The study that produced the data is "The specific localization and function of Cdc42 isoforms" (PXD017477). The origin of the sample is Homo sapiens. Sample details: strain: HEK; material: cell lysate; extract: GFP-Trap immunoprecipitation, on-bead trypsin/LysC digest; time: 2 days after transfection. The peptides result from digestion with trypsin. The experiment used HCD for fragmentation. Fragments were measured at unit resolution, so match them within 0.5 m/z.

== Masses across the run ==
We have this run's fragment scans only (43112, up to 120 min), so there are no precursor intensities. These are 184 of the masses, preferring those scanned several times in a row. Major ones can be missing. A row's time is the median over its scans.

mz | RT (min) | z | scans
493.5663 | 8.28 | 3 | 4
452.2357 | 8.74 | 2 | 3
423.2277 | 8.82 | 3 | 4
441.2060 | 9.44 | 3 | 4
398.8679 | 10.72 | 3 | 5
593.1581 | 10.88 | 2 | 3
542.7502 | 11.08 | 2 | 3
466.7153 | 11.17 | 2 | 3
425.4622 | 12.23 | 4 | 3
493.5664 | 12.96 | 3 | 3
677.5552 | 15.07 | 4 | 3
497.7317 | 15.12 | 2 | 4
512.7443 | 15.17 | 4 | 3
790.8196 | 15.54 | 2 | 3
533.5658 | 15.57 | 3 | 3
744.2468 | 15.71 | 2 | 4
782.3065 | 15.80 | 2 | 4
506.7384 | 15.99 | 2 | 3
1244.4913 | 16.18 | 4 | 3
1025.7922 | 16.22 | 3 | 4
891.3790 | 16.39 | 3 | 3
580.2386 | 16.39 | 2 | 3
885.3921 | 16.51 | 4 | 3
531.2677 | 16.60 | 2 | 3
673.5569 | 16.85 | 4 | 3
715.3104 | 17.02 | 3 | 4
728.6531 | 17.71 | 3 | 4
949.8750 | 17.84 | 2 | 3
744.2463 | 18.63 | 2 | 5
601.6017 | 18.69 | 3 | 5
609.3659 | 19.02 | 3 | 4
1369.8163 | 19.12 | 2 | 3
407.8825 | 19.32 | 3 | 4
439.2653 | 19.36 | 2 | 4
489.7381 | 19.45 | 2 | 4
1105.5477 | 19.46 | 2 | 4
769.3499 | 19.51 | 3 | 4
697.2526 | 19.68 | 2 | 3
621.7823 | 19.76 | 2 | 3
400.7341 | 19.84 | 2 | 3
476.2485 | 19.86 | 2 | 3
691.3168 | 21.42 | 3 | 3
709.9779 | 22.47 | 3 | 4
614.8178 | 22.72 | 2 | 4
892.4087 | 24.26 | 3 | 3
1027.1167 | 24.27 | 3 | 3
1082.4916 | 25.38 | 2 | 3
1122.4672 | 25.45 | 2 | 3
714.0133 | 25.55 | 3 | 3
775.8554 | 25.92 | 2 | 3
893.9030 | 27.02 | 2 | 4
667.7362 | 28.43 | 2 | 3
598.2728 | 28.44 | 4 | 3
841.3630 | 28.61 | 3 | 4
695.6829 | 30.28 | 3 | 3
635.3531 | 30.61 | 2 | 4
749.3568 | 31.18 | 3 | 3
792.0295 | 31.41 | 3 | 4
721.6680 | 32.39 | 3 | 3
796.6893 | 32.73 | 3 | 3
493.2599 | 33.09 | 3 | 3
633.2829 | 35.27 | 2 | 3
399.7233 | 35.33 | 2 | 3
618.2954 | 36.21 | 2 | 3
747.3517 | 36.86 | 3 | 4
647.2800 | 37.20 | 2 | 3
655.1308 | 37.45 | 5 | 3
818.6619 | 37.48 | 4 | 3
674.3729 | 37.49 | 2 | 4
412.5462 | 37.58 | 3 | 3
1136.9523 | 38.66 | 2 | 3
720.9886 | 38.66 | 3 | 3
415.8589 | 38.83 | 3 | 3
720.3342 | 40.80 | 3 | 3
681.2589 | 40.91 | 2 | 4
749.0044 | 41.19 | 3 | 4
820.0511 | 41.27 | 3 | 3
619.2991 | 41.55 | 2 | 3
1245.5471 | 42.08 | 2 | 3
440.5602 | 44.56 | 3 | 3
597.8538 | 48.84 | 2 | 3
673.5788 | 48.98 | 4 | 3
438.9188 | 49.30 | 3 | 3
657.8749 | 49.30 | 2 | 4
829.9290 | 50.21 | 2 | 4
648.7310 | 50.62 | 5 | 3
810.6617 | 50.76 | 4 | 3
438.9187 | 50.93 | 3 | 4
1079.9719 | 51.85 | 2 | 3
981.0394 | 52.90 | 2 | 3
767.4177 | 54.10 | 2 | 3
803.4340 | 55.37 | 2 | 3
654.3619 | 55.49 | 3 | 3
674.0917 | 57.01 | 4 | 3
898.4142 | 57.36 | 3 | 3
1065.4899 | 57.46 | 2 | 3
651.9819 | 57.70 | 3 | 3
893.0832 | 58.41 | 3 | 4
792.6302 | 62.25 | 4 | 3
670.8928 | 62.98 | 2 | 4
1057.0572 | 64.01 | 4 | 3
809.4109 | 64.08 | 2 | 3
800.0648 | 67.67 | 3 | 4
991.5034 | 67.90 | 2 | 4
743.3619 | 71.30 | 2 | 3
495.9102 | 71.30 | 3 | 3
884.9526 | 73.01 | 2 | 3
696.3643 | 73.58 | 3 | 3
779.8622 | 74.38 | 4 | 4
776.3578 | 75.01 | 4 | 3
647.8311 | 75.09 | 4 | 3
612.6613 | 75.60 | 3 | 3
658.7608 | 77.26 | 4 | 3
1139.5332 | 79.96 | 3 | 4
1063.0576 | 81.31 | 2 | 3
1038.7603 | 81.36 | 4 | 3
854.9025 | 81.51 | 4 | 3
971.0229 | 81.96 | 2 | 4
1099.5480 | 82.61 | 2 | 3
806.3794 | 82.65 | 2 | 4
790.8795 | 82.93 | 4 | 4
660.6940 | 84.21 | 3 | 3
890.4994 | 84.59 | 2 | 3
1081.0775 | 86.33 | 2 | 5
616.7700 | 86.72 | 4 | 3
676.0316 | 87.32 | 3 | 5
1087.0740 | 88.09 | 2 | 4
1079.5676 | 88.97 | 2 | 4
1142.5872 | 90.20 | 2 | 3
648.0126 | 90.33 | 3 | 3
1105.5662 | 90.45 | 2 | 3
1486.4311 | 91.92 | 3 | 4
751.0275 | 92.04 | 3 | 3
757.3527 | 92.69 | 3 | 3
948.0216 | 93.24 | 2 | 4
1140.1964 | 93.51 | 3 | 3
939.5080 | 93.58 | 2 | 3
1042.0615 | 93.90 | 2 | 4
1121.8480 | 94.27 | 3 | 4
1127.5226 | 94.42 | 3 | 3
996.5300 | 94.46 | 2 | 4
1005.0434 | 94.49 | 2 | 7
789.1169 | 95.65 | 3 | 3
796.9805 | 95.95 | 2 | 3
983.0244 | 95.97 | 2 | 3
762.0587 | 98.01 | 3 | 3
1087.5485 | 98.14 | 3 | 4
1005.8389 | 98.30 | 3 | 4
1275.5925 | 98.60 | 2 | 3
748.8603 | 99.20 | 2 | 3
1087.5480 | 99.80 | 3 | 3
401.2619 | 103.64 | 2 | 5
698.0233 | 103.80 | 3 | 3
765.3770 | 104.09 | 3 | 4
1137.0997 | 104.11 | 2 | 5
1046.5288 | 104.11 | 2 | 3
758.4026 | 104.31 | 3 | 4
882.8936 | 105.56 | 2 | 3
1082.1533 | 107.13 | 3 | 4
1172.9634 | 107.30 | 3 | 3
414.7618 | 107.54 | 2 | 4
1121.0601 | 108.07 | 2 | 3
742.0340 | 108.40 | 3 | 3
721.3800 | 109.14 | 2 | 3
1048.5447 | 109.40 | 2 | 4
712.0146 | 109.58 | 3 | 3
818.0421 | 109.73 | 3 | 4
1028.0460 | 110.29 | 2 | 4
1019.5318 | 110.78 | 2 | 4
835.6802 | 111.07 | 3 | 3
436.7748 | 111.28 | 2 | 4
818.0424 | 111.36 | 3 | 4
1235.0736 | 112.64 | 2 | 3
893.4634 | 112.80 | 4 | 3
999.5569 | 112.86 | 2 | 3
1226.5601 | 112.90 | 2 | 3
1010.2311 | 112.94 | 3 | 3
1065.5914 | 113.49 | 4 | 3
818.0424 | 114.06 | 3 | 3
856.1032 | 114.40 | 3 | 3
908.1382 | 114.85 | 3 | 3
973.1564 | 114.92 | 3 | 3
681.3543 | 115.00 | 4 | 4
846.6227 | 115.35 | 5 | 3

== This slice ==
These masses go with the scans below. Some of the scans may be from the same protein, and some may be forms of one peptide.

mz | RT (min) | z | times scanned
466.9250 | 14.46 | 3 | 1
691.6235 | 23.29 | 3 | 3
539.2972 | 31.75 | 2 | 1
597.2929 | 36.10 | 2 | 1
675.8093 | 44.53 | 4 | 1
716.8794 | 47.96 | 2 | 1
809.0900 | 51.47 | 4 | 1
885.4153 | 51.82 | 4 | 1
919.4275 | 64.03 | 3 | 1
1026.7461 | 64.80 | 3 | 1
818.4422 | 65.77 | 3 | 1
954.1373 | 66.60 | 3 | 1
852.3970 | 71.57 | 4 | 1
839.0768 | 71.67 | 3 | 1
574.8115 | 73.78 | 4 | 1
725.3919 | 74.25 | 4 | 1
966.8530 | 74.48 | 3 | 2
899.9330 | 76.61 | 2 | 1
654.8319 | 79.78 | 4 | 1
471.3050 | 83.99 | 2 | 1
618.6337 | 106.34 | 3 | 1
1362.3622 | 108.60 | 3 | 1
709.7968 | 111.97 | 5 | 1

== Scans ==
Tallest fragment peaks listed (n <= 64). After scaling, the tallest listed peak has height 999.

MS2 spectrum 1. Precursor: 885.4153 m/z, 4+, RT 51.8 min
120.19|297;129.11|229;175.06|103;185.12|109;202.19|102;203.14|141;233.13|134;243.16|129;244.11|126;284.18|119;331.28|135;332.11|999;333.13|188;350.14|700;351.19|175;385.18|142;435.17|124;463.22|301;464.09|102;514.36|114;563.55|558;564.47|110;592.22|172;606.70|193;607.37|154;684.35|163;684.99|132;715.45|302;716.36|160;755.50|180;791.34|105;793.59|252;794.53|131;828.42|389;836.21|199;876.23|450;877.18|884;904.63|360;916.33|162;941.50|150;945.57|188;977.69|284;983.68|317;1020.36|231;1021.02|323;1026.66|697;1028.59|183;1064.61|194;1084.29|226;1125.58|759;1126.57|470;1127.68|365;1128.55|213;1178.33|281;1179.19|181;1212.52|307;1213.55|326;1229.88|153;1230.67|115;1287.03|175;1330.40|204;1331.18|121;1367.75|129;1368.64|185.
Matches:
- DSFIENSSSNCTSGSSKPNSPSISPSILSNTEHK	fairly confident, 90%
Annotation: b3-H2O 332.11, y10 1125.58, b3 350.14, y10 2+ 563.55, y10 M+1 1126.57, y7 828.42, y17 2+ 904.63, y11 1212.52, y6 715.45, b4 463.22, immonium F 120.19, y23 2+ 1178.33, y1-H2O 129.11, y21 2+ 1084.29, y26 2+ 1330.40, y9 1028.59, y14 2+ 755.50, y25 2+ 1287.03, b3 M+1 351.19, b5 592.22, y27 3+ 916.33, y6 M+1 716.36, y24 2+ 1229.88, y8 941.50, b2 203.14, a4 435.17, y2 284.18, y4 514.36, b2-H2O 185.12, a2 175.06, b4 M+1 464.09

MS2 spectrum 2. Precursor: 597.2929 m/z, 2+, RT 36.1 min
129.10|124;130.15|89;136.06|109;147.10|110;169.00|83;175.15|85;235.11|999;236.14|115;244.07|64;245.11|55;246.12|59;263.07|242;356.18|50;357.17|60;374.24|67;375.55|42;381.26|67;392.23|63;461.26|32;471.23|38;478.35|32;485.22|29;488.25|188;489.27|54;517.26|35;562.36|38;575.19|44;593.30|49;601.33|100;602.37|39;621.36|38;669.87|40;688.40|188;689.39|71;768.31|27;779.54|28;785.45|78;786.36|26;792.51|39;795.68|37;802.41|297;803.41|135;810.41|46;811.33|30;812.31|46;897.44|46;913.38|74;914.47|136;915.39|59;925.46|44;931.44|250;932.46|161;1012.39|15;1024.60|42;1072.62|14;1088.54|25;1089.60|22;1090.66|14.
Matches:
- CMGTVTLNQAR	leaning, 80%
- CMGVTTLNQAR	doubtful, 10%
Two adjacent residues could be the other way round.
Annotation (top candidate): b2 235.11, b8-H2O 802.41, b9-NH3 931.44, b7-H2O 688.40, y4 488.25, b9-NH3 M+1 932.46, y5 601.33, y1 175.15, b7-H2O M+1 689.39, y3 374.24, y3-NH3 357.17, y2 246.12, y4 M+1 489.27, y3-H2O 356.18, b6 593.30, b6-H2O 575.19, y5 M+1 602.37, y4-NH3 471.23, y10-H2O 1072.62

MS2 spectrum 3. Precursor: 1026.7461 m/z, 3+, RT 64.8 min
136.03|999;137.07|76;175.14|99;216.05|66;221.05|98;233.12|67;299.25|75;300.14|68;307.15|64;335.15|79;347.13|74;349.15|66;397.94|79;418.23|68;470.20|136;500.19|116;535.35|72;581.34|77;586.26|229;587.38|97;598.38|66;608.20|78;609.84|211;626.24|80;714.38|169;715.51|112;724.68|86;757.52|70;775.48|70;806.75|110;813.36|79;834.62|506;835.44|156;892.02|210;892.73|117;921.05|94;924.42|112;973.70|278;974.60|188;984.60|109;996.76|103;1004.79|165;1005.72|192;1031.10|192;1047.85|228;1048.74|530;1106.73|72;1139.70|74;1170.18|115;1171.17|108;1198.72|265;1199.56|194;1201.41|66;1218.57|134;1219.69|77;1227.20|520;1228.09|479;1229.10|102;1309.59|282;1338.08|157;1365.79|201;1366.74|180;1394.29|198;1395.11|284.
Matches:
- GAYGGGYGGYDDYN[Deamidated]GYNDGYGFGSDRFGR	fairly confident, 85%
- GAYGGGYGGYDDYNGYN[Deamidated]DGYGFGSDRFGR	doubtful, 10%
Localization is not certain.
Annotation (top candidate): immonium Y 136.03, y22 2+ 1227.20, y15 2+ 834.62, y17 2+ 973.70, y21 2+ 1198.72, y11 2+ 609.84, y16 2+ or y24 3+ 892.02, y25 2+ 1365.79, y26 2+ 1394.29, y18 2+ 1031.10, y11 1218.57, y20 2+ 1170.18, y8-NH3 924.42, y1 175.14, b7 626.24, y7 2+ 397.94, b7-H2O 608.20, y11 M+1 1219.69, y10 2+ 581.34, y4 535.35, y11-NH3 1201.41, b4 349.15

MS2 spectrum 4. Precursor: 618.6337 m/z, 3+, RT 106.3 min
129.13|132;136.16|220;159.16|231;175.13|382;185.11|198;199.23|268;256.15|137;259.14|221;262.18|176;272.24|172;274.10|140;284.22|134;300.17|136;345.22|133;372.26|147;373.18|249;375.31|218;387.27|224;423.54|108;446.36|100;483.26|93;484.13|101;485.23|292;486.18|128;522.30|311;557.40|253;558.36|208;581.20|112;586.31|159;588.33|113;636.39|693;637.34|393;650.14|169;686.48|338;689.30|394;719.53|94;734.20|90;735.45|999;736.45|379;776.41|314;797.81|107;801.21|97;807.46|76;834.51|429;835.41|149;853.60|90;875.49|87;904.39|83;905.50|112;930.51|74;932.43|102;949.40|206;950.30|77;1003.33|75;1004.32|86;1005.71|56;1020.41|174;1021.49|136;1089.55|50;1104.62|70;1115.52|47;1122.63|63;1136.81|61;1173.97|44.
Matches:
- WLSDECTNAVVNFLSR	fairly confident, 90%
Annotation: y6 735.45, y5 636.39, y7 834.51, y1 175.13, y6 M+1 736.45, y4 522.30, immonium W 159.16, b3 387.27, y3 375.31, b8 949.40, y2 262.18, b9 1020.41, a2 272.24, b9 M+1 1021.49, b2 300.17, y8 905.50, b6 or y13 2+ 734.20, b8 M+1 950.30, a7 807.46, b9-NH3 1003.33

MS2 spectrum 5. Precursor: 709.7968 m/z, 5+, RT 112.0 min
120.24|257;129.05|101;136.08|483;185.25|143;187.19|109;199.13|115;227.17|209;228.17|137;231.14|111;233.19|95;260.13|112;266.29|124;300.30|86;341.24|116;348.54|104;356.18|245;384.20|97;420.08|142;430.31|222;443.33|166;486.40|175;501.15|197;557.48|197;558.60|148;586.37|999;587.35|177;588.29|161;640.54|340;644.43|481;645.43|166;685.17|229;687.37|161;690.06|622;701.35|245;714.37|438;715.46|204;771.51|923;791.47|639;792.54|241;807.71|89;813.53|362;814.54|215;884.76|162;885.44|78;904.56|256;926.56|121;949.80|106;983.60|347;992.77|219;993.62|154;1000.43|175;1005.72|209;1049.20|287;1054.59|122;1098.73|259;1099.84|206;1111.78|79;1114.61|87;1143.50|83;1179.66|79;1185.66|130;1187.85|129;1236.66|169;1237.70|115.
Matches:
- KHHYLRPSLFVYPEESLVIGSSTLFSALLIK	confident, 99%
Annotation: b12 2+ 771.51, y7 791.47, b11 2+ 690.06, immonium Y 136.08, y6 644.43, b16-H2O 2+ 983.60, b10 2+ 640.54, b17 2+ 1049.20, b18 2+ 1098.73, immonium F 120.24, y8 904.56, y3-NH3 356.18, y7 M+1 792.54, b16 2+ 992.77, y9 1005.72, y5 557.48, y4 486.40, y12 1236.66, y6 M+1 645.43, b14 2+ 884.76, b2 266.29, y12 M+1 1237.70, y2 260.13, y3 2+ 187.19, y1-H2O 129.05, b9-H2O 1114.61, y11 1179.66

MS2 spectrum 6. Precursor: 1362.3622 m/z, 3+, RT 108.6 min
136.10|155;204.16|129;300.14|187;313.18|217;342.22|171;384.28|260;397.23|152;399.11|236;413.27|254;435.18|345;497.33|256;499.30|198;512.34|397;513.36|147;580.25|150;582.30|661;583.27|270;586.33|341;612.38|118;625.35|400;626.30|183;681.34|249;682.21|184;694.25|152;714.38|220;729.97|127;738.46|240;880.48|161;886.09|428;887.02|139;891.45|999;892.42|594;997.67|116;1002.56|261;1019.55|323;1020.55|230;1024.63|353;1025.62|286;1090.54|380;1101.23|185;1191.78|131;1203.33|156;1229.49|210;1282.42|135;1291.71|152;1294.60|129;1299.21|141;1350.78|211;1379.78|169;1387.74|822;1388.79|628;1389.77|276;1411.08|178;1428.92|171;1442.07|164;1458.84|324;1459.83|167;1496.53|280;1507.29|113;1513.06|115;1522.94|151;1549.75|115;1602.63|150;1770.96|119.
Matches:
- IDLAVLLGKTPSTMENDSSNLDPSQAPSLAQPLVFSNSK	fairly confident, 90%
Annotation: y8 891.45, y13 1387.74, y5 582.30, y8 M+1 892.42, y17 2+ 886.09, b6 625.35, b5 512.34, y10 1090.54, b10 1024.63, y4 435.18, y14 1458.84, y9 1019.55, b10 M+1 1025.62, y5 M+1 583.27, y9-NH3 1002.56, b4 413.27, y6 681.34, b7 738.46, y9 M+1 1020.55, b6 2+ 313.18, b6 M+1 626.30, b3 342.22, y26-H2O 2+ 1379.78, y14 M+1 1459.83, b28 2+ 1442.07, b13-H2O 1291.71, b5 M+1 513.36, y14 2+ 729.97, y17 1770.96

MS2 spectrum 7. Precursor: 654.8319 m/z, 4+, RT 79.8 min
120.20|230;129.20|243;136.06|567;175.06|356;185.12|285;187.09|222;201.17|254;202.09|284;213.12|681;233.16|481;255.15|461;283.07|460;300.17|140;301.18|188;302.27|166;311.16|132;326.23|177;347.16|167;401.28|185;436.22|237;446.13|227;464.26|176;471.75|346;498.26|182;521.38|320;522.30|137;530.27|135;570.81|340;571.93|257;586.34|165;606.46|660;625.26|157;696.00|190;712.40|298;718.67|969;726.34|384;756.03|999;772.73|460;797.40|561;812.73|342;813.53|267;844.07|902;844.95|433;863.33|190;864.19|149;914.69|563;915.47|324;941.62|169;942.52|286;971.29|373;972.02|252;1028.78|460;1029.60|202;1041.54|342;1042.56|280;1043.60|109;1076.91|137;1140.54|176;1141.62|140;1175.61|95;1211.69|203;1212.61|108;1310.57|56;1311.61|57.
Matches:
- GGSVYPDICTISLVAVSDVNKHADR	fairly confident, 90%
Annotation: y14 2+ 756.03, y20 3+ 718.67, y11 2+ 606.46, immonium Y 136.06, y17 2+ 914.69, y21 3+ 772.73, y19 2+ 1028.78, b4-H2O 283.07, y18 2+ 971.29, y1 175.06, y9 1041.54, y15 2+ 812.73, y10 2+ 570.81, y9 2+ 521.38, y13 2+ 712.40, b3 202.09, y9 M+1 1042.56, a5 436.22, b5-H2O 446.13, y11 1211.69, y16 2+ 863.33, b4 301.18, y4 498.26, b5 464.26, y10 1140.54, y10 M+1 1141.62, y20 2+ 1076.91, y11 M+1 1212.61, b12-H2O 1175.61, y12 M+1 1311.61, y12 1310.57

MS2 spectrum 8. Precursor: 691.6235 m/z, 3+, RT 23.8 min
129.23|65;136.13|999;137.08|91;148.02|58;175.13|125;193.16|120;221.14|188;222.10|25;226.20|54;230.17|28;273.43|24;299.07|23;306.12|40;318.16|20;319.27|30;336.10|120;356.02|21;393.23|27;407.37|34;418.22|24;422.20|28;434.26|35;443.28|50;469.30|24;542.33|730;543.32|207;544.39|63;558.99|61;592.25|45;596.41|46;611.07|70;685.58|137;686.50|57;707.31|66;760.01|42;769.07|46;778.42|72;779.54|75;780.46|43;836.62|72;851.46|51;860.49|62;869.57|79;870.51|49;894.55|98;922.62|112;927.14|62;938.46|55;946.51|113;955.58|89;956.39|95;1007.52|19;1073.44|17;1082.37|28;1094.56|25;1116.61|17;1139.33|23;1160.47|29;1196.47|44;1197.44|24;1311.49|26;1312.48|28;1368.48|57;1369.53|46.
Matches:
- YGDGGSTFQSTTGHC[+31.9898]VHMR	doubtful, 35%
- none of these	leaning, 65%
Annotation: immonium Y 136.13, y4 542.33, y4 M+1 543.32, b2 221.14, prec-H2O 3+ 685.58, y1 175.13, b3 336.10, a2 193.16, y18-H2O 2+ 946.51, y18 2+ 955.58, y16 2+ 869.57, y17 2+ 927.14, y3 443.28, y13 2+ 769.07, y2 306.12, y10 1160.47, b4 393.23, b3-H2O 318.16, y9 1073.44

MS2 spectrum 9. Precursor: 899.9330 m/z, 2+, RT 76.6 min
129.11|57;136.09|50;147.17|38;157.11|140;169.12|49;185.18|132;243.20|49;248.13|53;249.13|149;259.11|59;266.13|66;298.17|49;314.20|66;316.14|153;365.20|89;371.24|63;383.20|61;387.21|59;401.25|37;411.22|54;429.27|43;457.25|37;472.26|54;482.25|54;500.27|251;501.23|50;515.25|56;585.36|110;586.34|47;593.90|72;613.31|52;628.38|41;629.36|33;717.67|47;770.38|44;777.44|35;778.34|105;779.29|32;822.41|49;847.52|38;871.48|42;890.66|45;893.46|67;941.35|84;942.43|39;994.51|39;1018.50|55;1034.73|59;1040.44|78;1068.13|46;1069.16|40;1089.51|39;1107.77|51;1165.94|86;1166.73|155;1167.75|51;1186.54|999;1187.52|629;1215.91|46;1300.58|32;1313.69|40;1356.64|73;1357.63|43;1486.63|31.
Matches:
- AIEEGIPAFTCEEYVK	fairly confident, 90%
Annotation: y10 1186.54, y10 M+1 1187.52, b5 500.27, a2 157.11, b2 185.18, a6 585.36, y12 1356.64, y10 2+ 593.90, b3 314.20, y1-H2O 129.11, y8 1018.50, b5-H2O 482.25, a5 472.26, b6 613.31, immonium Y 136.09, b5 M+1 501.23, y6 770.38, y12 M+1 1357.63, y7 871.48, y9 1089.51, y1 147.17

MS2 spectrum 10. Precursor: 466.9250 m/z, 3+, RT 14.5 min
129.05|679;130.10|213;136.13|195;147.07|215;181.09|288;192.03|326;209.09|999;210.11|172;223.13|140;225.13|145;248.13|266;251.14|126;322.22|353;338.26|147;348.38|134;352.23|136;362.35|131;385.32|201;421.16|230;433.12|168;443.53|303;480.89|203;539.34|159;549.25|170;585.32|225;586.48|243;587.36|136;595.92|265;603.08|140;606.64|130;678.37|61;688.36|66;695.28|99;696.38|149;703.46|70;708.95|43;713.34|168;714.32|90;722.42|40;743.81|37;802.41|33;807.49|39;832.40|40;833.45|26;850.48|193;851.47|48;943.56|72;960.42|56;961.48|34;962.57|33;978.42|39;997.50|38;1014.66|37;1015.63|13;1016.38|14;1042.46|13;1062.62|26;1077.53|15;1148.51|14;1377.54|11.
Matches:
- AHLVQHQSIHTK	confident, 99%
Annotation: b2 209.09, y1-H2O 129.05, b3 322.22, b2-NH3 192.03, y11 3+ 443.53, a2 181.09, y2 248.13, y10 2+ 595.92, b4 421.16, y5 585.32, y1 147.07, y8-H2O 2+ 480.89, y3 385.32, y7 850.48, b5 549.25, y6 713.34, y9 2+ 539.34, y6-NH3 696.38, y6-H2O 2+ 348.38, y6 M+1 714.32, y8-H2O 960.42, y7 M+1 851.47, y7-H2O 832.40, y8 978.42, b9-NH3 997.50, b9 1014.66, y9 1077.53, b9 M+1 1015.63

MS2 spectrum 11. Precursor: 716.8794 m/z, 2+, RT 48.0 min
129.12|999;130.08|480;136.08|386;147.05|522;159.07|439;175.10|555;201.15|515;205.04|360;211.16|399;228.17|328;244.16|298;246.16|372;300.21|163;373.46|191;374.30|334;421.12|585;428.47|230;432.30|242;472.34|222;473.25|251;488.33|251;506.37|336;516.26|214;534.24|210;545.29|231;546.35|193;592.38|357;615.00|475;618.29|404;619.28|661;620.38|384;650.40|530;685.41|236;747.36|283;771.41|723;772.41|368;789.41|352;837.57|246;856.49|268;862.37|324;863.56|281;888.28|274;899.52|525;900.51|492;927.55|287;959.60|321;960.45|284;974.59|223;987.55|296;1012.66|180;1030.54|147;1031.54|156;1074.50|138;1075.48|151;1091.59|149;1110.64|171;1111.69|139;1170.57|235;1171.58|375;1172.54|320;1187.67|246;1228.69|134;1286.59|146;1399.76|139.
Matches:
- TCTDIKPEWLVK	fairly confident, 90%
Annotation: y1-H2O 129.12, y6 771.41, b4 421.12, y7 899.52, y1 147.05, y10 2+ 615.00, immonium W 159.07, y2 246.16, y6 M+1 772.41, b2 205.04, y2-H2O 228.17, b8 888.28, b10 1187.67, b10-NH3 1170.57, y4 545.29, b5-H2O 516.26, b5 534.24, y8 1012.66, y9-NH3 1110.64, b11 1286.59, y9-NH3 M+1 1111.69, b9 1074.50, y10 1228.69

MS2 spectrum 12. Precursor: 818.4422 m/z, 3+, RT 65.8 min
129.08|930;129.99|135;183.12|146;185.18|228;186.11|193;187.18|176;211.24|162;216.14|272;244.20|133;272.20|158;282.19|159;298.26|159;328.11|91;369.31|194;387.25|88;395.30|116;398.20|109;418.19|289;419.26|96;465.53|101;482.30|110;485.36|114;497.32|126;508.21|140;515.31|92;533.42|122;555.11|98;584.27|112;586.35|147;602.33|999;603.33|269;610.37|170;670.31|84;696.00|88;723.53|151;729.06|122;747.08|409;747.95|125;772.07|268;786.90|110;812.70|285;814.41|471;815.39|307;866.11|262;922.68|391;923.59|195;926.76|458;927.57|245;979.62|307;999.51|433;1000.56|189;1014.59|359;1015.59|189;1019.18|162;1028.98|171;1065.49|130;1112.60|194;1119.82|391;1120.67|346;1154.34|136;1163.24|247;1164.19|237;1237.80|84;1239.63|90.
Matches:
- KSPLALLAQTCSQIGKPDPSPSSK	fairly confident, 90%
Annotation: y6 602.33, y1-H2O 129.08, y8 814.41, b18 2+ 926.76, y10 999.51, y22 3+ 747.08, y18 2+ 922.68, y22 2+ 1119.82, y20 2+ 1014.59, y8 M+1 815.39, y4 418.19, prec-H2O 3+ 812.70, b2 216.14, y6 M+1 603.33, y17 2+ 866.11, y23 2+ 1163.24, y11 1112.60, y10 M+1 1000.56, b6 610.37, b7 723.53, b23 2+ or y23-H2O 2+ 1154.34, b5 497.32, y6-H2O 584.27, y4 M+1 419.26

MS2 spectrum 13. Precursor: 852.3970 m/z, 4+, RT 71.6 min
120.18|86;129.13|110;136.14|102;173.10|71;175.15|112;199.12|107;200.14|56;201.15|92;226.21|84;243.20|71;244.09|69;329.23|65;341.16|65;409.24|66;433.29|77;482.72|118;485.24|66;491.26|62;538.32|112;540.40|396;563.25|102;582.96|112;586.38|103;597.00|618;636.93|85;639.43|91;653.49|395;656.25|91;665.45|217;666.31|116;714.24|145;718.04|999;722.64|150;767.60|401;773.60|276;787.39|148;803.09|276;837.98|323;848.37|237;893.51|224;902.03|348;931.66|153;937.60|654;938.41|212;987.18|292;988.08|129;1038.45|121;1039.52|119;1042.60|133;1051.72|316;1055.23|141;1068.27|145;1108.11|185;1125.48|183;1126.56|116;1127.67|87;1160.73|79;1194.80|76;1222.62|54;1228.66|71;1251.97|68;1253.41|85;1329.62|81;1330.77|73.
Matches:
- NENVDRHVDLLEVAQETDGFSGSDLKEMCR	fairly confident, 90%
Annotation: b12 2+ 718.04, y17 2+ 937.60, b10 2+ 597.00, b13 2+ 767.60, b9 2+ 540.40, b11 2+ 653.49, y16 2+ 902.03, y15 2+ 837.98, y19 2+ 1051.72, y18 2+ 987.18, b14 2+ 803.09, y14 2+ 773.60, y12 2+ 665.45, y20 2+ 1108.11, y10 1125.48, b16 2+ 931.66, b19 2+ 1068.27, y28 3+ 1055.23, y19-H2O 2+ 1042.60, y9 1038.45, b8 2+ 482.72, y10 M+1 1126.56, y1 175.15, y4 538.32, y10 2+ 563.25, immonium F 120.18, y11 2+ 636.93, b2-H2O 226.21, y12 1329.62, b7 2+ 433.29, y12 M+1 1330.77, y3 409.24, b3-NH3 341.16, y8 2+ 491.26

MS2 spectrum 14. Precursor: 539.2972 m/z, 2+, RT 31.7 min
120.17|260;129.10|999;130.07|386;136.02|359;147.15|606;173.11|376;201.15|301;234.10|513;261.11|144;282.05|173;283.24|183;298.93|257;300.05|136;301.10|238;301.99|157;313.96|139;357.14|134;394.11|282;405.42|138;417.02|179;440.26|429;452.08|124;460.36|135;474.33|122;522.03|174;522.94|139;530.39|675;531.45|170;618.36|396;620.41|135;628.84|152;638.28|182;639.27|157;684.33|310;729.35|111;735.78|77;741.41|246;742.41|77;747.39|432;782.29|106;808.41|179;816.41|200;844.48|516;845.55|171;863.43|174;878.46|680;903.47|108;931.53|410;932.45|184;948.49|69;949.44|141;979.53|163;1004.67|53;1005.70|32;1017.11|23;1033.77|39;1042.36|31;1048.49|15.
Matches:
- LRGLPFGCSK	fairly confident, 90%
Annotation: y1-H2O 129.10, prec-H2O 2+ 530.39, y1 147.15, b8 844.48, y2 234.10, b4 440.26, b9 931.53, b6 684.33, y4 394.11, immonium F 120.17, b7 741.41, a8 816.41, b9 M+1 932.45, y6 638.28, y8 808.41, b8 M+1 845.55, a9 903.47, b7 M+1 742.41

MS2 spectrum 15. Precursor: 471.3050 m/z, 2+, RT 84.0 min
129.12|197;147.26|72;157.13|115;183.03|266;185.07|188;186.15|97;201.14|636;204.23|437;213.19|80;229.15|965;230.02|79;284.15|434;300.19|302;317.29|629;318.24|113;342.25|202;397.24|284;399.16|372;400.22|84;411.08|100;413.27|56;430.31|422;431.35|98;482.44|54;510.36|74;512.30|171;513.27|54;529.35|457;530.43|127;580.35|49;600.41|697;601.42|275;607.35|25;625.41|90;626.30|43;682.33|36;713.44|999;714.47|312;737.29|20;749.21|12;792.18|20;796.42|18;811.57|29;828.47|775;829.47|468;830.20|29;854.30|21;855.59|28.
Compared with scan 6, this peptide measures about 3143.47 Da lighter. Recurring here: that scan's b3, b5 and b6.
Matches:
- IDLAVLLGK	confident, 99%
Annotation: y7 713.44, b2 229.15, y8 828.47, y6 600.41, a2 201.14, y3 317.29, y8 M+1 829.47, y5 529.35, y2 204.23, y4 430.31, y7 M+1 714.47, y6 M+1 601.42, b3 342.25, y1-H2O 129.12, b5 512.30, y5 M+1 530.43, y4 M+1 431.35, b6 625.41, y1 147.26, b5 M+1 513.27, b6 M+1 626.30, y8-NH3 811.57, b6-H2O 607.35

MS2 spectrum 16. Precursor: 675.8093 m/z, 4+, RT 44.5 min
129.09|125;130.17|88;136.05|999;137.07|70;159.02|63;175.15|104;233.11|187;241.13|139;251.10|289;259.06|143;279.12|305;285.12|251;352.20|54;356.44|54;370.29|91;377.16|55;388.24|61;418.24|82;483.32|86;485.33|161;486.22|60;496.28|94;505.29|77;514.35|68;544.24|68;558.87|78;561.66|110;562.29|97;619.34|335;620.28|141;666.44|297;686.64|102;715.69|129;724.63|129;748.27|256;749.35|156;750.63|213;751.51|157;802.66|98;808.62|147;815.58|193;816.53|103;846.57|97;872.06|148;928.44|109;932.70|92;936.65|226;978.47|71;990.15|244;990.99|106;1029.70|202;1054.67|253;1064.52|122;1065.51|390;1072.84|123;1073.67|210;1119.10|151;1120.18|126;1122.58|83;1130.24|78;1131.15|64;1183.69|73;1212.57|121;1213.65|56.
Matches:
- YDYNSGEELESYKGHFGPIHCVR	fairly confident, 90%
Annotation: immonium Y 136.05, y9 1065.51, b2 279.12, a2 251.10, y16 2+ 936.65, y18 2+ 1029.70, y14 2+ 815.58, y15 2+ 872.06, y6 724.63, y19 2+ 1072.84, y8 928.44, y1 175.15, y22 3+ 846.57, y4-H2O 496.28, y10 1122.58, y20 2+ 1130.24, y14 3+ 544.24, y4 514.35, y3 377.16

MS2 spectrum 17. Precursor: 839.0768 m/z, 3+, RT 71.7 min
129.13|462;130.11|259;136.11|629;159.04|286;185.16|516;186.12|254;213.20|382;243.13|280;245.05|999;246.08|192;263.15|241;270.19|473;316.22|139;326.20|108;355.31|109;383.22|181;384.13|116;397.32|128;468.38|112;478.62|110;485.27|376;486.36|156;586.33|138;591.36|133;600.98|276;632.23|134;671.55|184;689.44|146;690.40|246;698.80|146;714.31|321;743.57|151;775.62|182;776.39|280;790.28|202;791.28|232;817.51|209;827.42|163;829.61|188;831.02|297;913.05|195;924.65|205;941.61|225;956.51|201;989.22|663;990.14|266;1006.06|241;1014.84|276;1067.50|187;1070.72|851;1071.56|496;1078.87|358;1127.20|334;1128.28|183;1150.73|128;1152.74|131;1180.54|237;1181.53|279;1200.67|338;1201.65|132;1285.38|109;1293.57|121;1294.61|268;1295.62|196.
Matches:
- VLLQHVHEGYEKDLWEYIED	confident, 99%
Annotation: b17 2+ 1070.72, b16 2+ 989.22, immonium Y 136.11, a2 185.16, b2 213.20, b18 2+ 1127.20, b17 3+ 714.31, immonium W 159.04, b6 690.40, y2 263.15, b15 2+ 924.65, b8 956.51, b7 827.42, b5 591.36, b3 326.20

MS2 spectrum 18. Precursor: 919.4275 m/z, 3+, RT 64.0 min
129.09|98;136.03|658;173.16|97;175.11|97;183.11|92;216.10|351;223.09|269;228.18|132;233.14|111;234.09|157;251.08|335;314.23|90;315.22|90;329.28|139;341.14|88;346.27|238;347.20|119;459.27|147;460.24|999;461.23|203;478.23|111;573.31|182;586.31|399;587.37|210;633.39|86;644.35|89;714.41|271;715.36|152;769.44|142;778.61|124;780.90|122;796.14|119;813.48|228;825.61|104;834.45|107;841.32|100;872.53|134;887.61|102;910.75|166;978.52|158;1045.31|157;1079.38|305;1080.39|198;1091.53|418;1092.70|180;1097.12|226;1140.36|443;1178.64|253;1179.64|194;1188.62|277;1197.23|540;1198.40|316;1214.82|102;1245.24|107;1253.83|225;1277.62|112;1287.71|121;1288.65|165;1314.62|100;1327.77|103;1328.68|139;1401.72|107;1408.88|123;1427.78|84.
Matches:
- YSINSCSVNGGHEMVVTGSNFLPESK	fairly confident, 90%
Annotation: y4 460.24, immonium Y 136.03, y23 2+ 1197.23, y22 2+ 1140.36, y2-H2O 216.10, b2 251.08, y10 1079.38, a2 223.09, y11 1178.64, y24 2+ 1253.83, y10 M+1 1080.39, y11 M+1 1179.64, y5 573.31, y9 978.52, y2 234.09, y20 2+ 1045.31, y14 2+ 769.44, b15-H2O 2+ 780.90, y12 1277.62, b2-H2O 233.14, b4 478.23, y7 834.45, y1-H2O 129.09

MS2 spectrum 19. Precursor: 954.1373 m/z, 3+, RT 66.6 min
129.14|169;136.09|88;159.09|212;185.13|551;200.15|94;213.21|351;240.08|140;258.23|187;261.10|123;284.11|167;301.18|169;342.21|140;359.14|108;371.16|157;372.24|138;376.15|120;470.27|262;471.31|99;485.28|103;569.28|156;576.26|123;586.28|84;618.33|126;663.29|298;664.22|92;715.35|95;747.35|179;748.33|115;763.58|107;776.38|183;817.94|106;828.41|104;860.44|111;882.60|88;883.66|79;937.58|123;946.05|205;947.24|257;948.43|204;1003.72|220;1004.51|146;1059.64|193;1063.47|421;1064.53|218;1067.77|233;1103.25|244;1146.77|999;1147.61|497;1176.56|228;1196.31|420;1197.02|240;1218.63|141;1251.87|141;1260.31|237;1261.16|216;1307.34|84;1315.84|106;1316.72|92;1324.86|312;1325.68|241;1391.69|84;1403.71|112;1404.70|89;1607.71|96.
Matches:
- VLEQVSAQLEECKGQTEQLELENSR	fairly confident, 90%
Annotation: y20 2+ 1146.77, a2 185.13, y21 2+ 1196.31, b2 213.21, y23 2+ 1324.86, b4 470.27, y16 2+ 947.24, y19 2+ 1103.25, y22 2+ 1260.31, y18 2+ 1067.77, y17 2+ 1003.72, y6 747.35, b5 569.28, y10 1218.63, b3 342.21, y5 618.33, y3 376.15, y12 1403.71, y7 860.44, y3-NH3 359.14, y14 2+ 817.94, y23-H2O 2+ 1315.84, b4 M+1 471.31, y12 M+1 1404.70, y15 2+ 882.60

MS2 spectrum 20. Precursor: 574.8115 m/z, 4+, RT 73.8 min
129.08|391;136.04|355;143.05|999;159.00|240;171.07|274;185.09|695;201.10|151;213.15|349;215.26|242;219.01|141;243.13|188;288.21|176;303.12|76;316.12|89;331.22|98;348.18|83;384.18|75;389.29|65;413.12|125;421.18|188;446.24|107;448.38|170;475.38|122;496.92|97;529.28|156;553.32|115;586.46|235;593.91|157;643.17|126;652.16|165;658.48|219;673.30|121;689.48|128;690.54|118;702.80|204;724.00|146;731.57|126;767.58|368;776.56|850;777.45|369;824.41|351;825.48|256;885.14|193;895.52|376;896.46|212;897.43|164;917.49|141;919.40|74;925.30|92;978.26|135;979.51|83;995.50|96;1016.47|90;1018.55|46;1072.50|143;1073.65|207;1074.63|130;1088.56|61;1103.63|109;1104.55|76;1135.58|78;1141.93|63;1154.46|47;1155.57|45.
Matches:
- VLEWIDDKGVFVAGYESLKK	confident, 99%
Annotation: a2 185.09, y1-H2O 129.08, y8 895.52, y6 767.58, immonium Y 136.04, y7 824.41, b2 213.15, immonium W 159.00, y5-H2O 586.46, y8 M+1 896.46, y16 2+ 885.14, y8 2+ 448.38, b11 2+ 652.16, y17 2+ 978.26, y4 475.38, y5 2+ 303.12, y6 2+ 384.18

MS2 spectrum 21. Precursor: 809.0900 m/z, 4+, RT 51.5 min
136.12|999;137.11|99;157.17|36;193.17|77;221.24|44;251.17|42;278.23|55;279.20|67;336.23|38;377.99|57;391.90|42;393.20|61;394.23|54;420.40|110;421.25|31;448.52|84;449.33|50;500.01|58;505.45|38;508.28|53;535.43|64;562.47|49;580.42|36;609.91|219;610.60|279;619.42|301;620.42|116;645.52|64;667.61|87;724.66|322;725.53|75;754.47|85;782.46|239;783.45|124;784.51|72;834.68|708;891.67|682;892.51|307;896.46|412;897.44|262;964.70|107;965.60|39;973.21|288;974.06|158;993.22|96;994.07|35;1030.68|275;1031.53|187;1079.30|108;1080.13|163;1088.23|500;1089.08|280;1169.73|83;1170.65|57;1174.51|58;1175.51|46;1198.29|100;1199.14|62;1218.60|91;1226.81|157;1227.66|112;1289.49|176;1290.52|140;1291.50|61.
Relative to scan 3, the neutral mass is about 155.11 Da heavier. Shared peaks include scan 3's y11, y11 2+, y15 2+, y17 2+, y18 2+, y20 2+, y21 2+ and y22 2+.
Matches:
- RGAYGGGYGGYDDYNGYNDGYGFGSDRFGR	confident, 99%
Annotation: immonium Y 136.12, y15 2+ 834.68, y16 2+ or y24 3+ 891.67, y19 2+ 1088.23, b10 896.46, y13 2+ 724.66, b7 619.42, y17 2+ 973.21, y18 2+ 1030.68, b10 M+1 897.44, b8 782.46, y11 2+ 609.91, b13 1289.49, y22 2+ 1226.81, b13 M+1 1290.52, b8 M+1 783.45, b7 M+1 620.42, b9 2+ 420.40, y21 2+ 1198.29, y11 1218.60, y12 2+ 667.61, a8 754.47, b4 or b10 2+ 448.52, y20 2+ 1169.73, b13 2+ 645.52, y4 535.43, b12 1174.51, y9 2+ 500.01, b6 562.47, b12 M+1 1175.51, b8 2+ 391.90, b5 505.45, y1-H2O 157.17

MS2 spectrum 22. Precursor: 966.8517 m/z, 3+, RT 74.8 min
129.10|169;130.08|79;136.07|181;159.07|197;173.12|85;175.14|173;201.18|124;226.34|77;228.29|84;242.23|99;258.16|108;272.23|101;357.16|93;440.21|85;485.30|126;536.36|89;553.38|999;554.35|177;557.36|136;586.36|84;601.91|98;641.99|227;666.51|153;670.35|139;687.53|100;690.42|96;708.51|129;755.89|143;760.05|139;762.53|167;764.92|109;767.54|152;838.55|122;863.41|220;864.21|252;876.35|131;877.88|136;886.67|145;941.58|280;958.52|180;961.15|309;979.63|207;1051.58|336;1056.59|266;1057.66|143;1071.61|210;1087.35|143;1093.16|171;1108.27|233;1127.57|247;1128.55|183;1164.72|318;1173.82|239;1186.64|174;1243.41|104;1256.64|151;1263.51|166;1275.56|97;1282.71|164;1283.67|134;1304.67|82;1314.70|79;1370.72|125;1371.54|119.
Matches: unidentified

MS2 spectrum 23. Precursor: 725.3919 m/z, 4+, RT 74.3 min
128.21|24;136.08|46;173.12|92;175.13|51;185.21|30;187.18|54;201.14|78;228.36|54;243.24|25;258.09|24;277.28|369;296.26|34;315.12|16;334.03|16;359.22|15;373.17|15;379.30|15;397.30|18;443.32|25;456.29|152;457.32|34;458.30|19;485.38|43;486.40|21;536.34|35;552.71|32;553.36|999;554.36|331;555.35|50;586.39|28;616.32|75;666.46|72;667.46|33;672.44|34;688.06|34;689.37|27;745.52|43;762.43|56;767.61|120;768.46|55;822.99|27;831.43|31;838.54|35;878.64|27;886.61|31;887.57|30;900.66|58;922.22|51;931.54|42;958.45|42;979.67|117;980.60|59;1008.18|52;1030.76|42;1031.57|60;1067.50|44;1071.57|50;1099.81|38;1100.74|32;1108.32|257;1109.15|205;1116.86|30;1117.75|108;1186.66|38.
Matches: no peptide assigned

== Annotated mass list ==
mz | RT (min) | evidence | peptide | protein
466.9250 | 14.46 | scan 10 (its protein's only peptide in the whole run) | AHLVQHQSIHTK | ZNF655 (rests on one peptide)
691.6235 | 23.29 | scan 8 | YGDGGSTFQSTTGHC[+31.9898]VHMR (only a guess) | HNRNPH1, if the peptide is right
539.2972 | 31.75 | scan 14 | LRGLPFGCSK | HNRNPH1 (or a close relative)
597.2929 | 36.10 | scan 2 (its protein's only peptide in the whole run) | CMGTVTLNQAR (uncertain) | CAMP, if the peptide is right (rests on one peptide)
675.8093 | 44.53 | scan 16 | YDYNSGEELESYKGHFGPIHCVR | STRAP
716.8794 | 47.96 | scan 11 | TCTDIKPEWLVK | DHX15
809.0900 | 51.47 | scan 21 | RGAYGGGYGGYDDYNGYNDGYGFGSDRFGR | HNRNPH1
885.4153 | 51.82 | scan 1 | DSFIENSSSNCTSGSSKPNSPSISPSILSNTEHK | ATXN2
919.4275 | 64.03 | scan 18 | YSINSCSVNGGHEMVVTGSNFLPESK | NFATC3
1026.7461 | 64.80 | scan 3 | GAYGGGYGGYDDYN[Deamidated]GYNDGYGFGSDRFGR (site uncertain) | HNRNPH1
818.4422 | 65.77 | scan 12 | KSPLALLAQTCSQIGKPDPSPSSK | ZNF503
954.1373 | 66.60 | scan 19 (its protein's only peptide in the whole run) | VLEQVSAQLEECKGQTEQLELENSR | SPAG5 (rests on one peptide)
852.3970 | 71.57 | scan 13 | NENVDRHVDLLEVAQETDGFSGSDLKEMCR | ATAD1
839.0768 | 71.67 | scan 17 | VLLQHVHEGYEKDLWEYIED | ARIH1
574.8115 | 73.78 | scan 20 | VLEWIDDKGVFVAGYESLKK | WDR73
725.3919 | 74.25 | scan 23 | not assigned | -
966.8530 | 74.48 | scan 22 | not assigned | -
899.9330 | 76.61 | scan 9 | AIEEGIPAFTCEEYVK | DIS3
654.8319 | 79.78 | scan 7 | GGSVYPDICTISLVAVSDVNKHADR | PRMT3
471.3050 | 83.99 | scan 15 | IDLAVLLGK | UBAP2L
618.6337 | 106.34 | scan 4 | WLSDECTNAVVNFLSR | ECI2
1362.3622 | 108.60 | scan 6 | IDLAVLLGKTPSTMENDSSNLDPSQAPSLAQPLVFSNSK | UBAP2L
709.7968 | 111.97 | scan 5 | KHHYLRPSLFVYPEESLVIGSSTLFSALLIK | XRCC6

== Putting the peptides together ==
- Scans 3, 14 and 21: 3 peptides of Heterogeneous nuclear ribonucleoprotein H (HNRNPH1, P31943). These scans cover residues 115-124 and 233-262 of its 449 residues. 1 of the peptides could also come from a close relative. Scan 8 may belong here too.
- Scans 6 and 15: 2 peptides of Ubiquitin-associated protein 2-like (UBAP2L, Q14157). These scans cover residues 282-320 of its 1087 residues.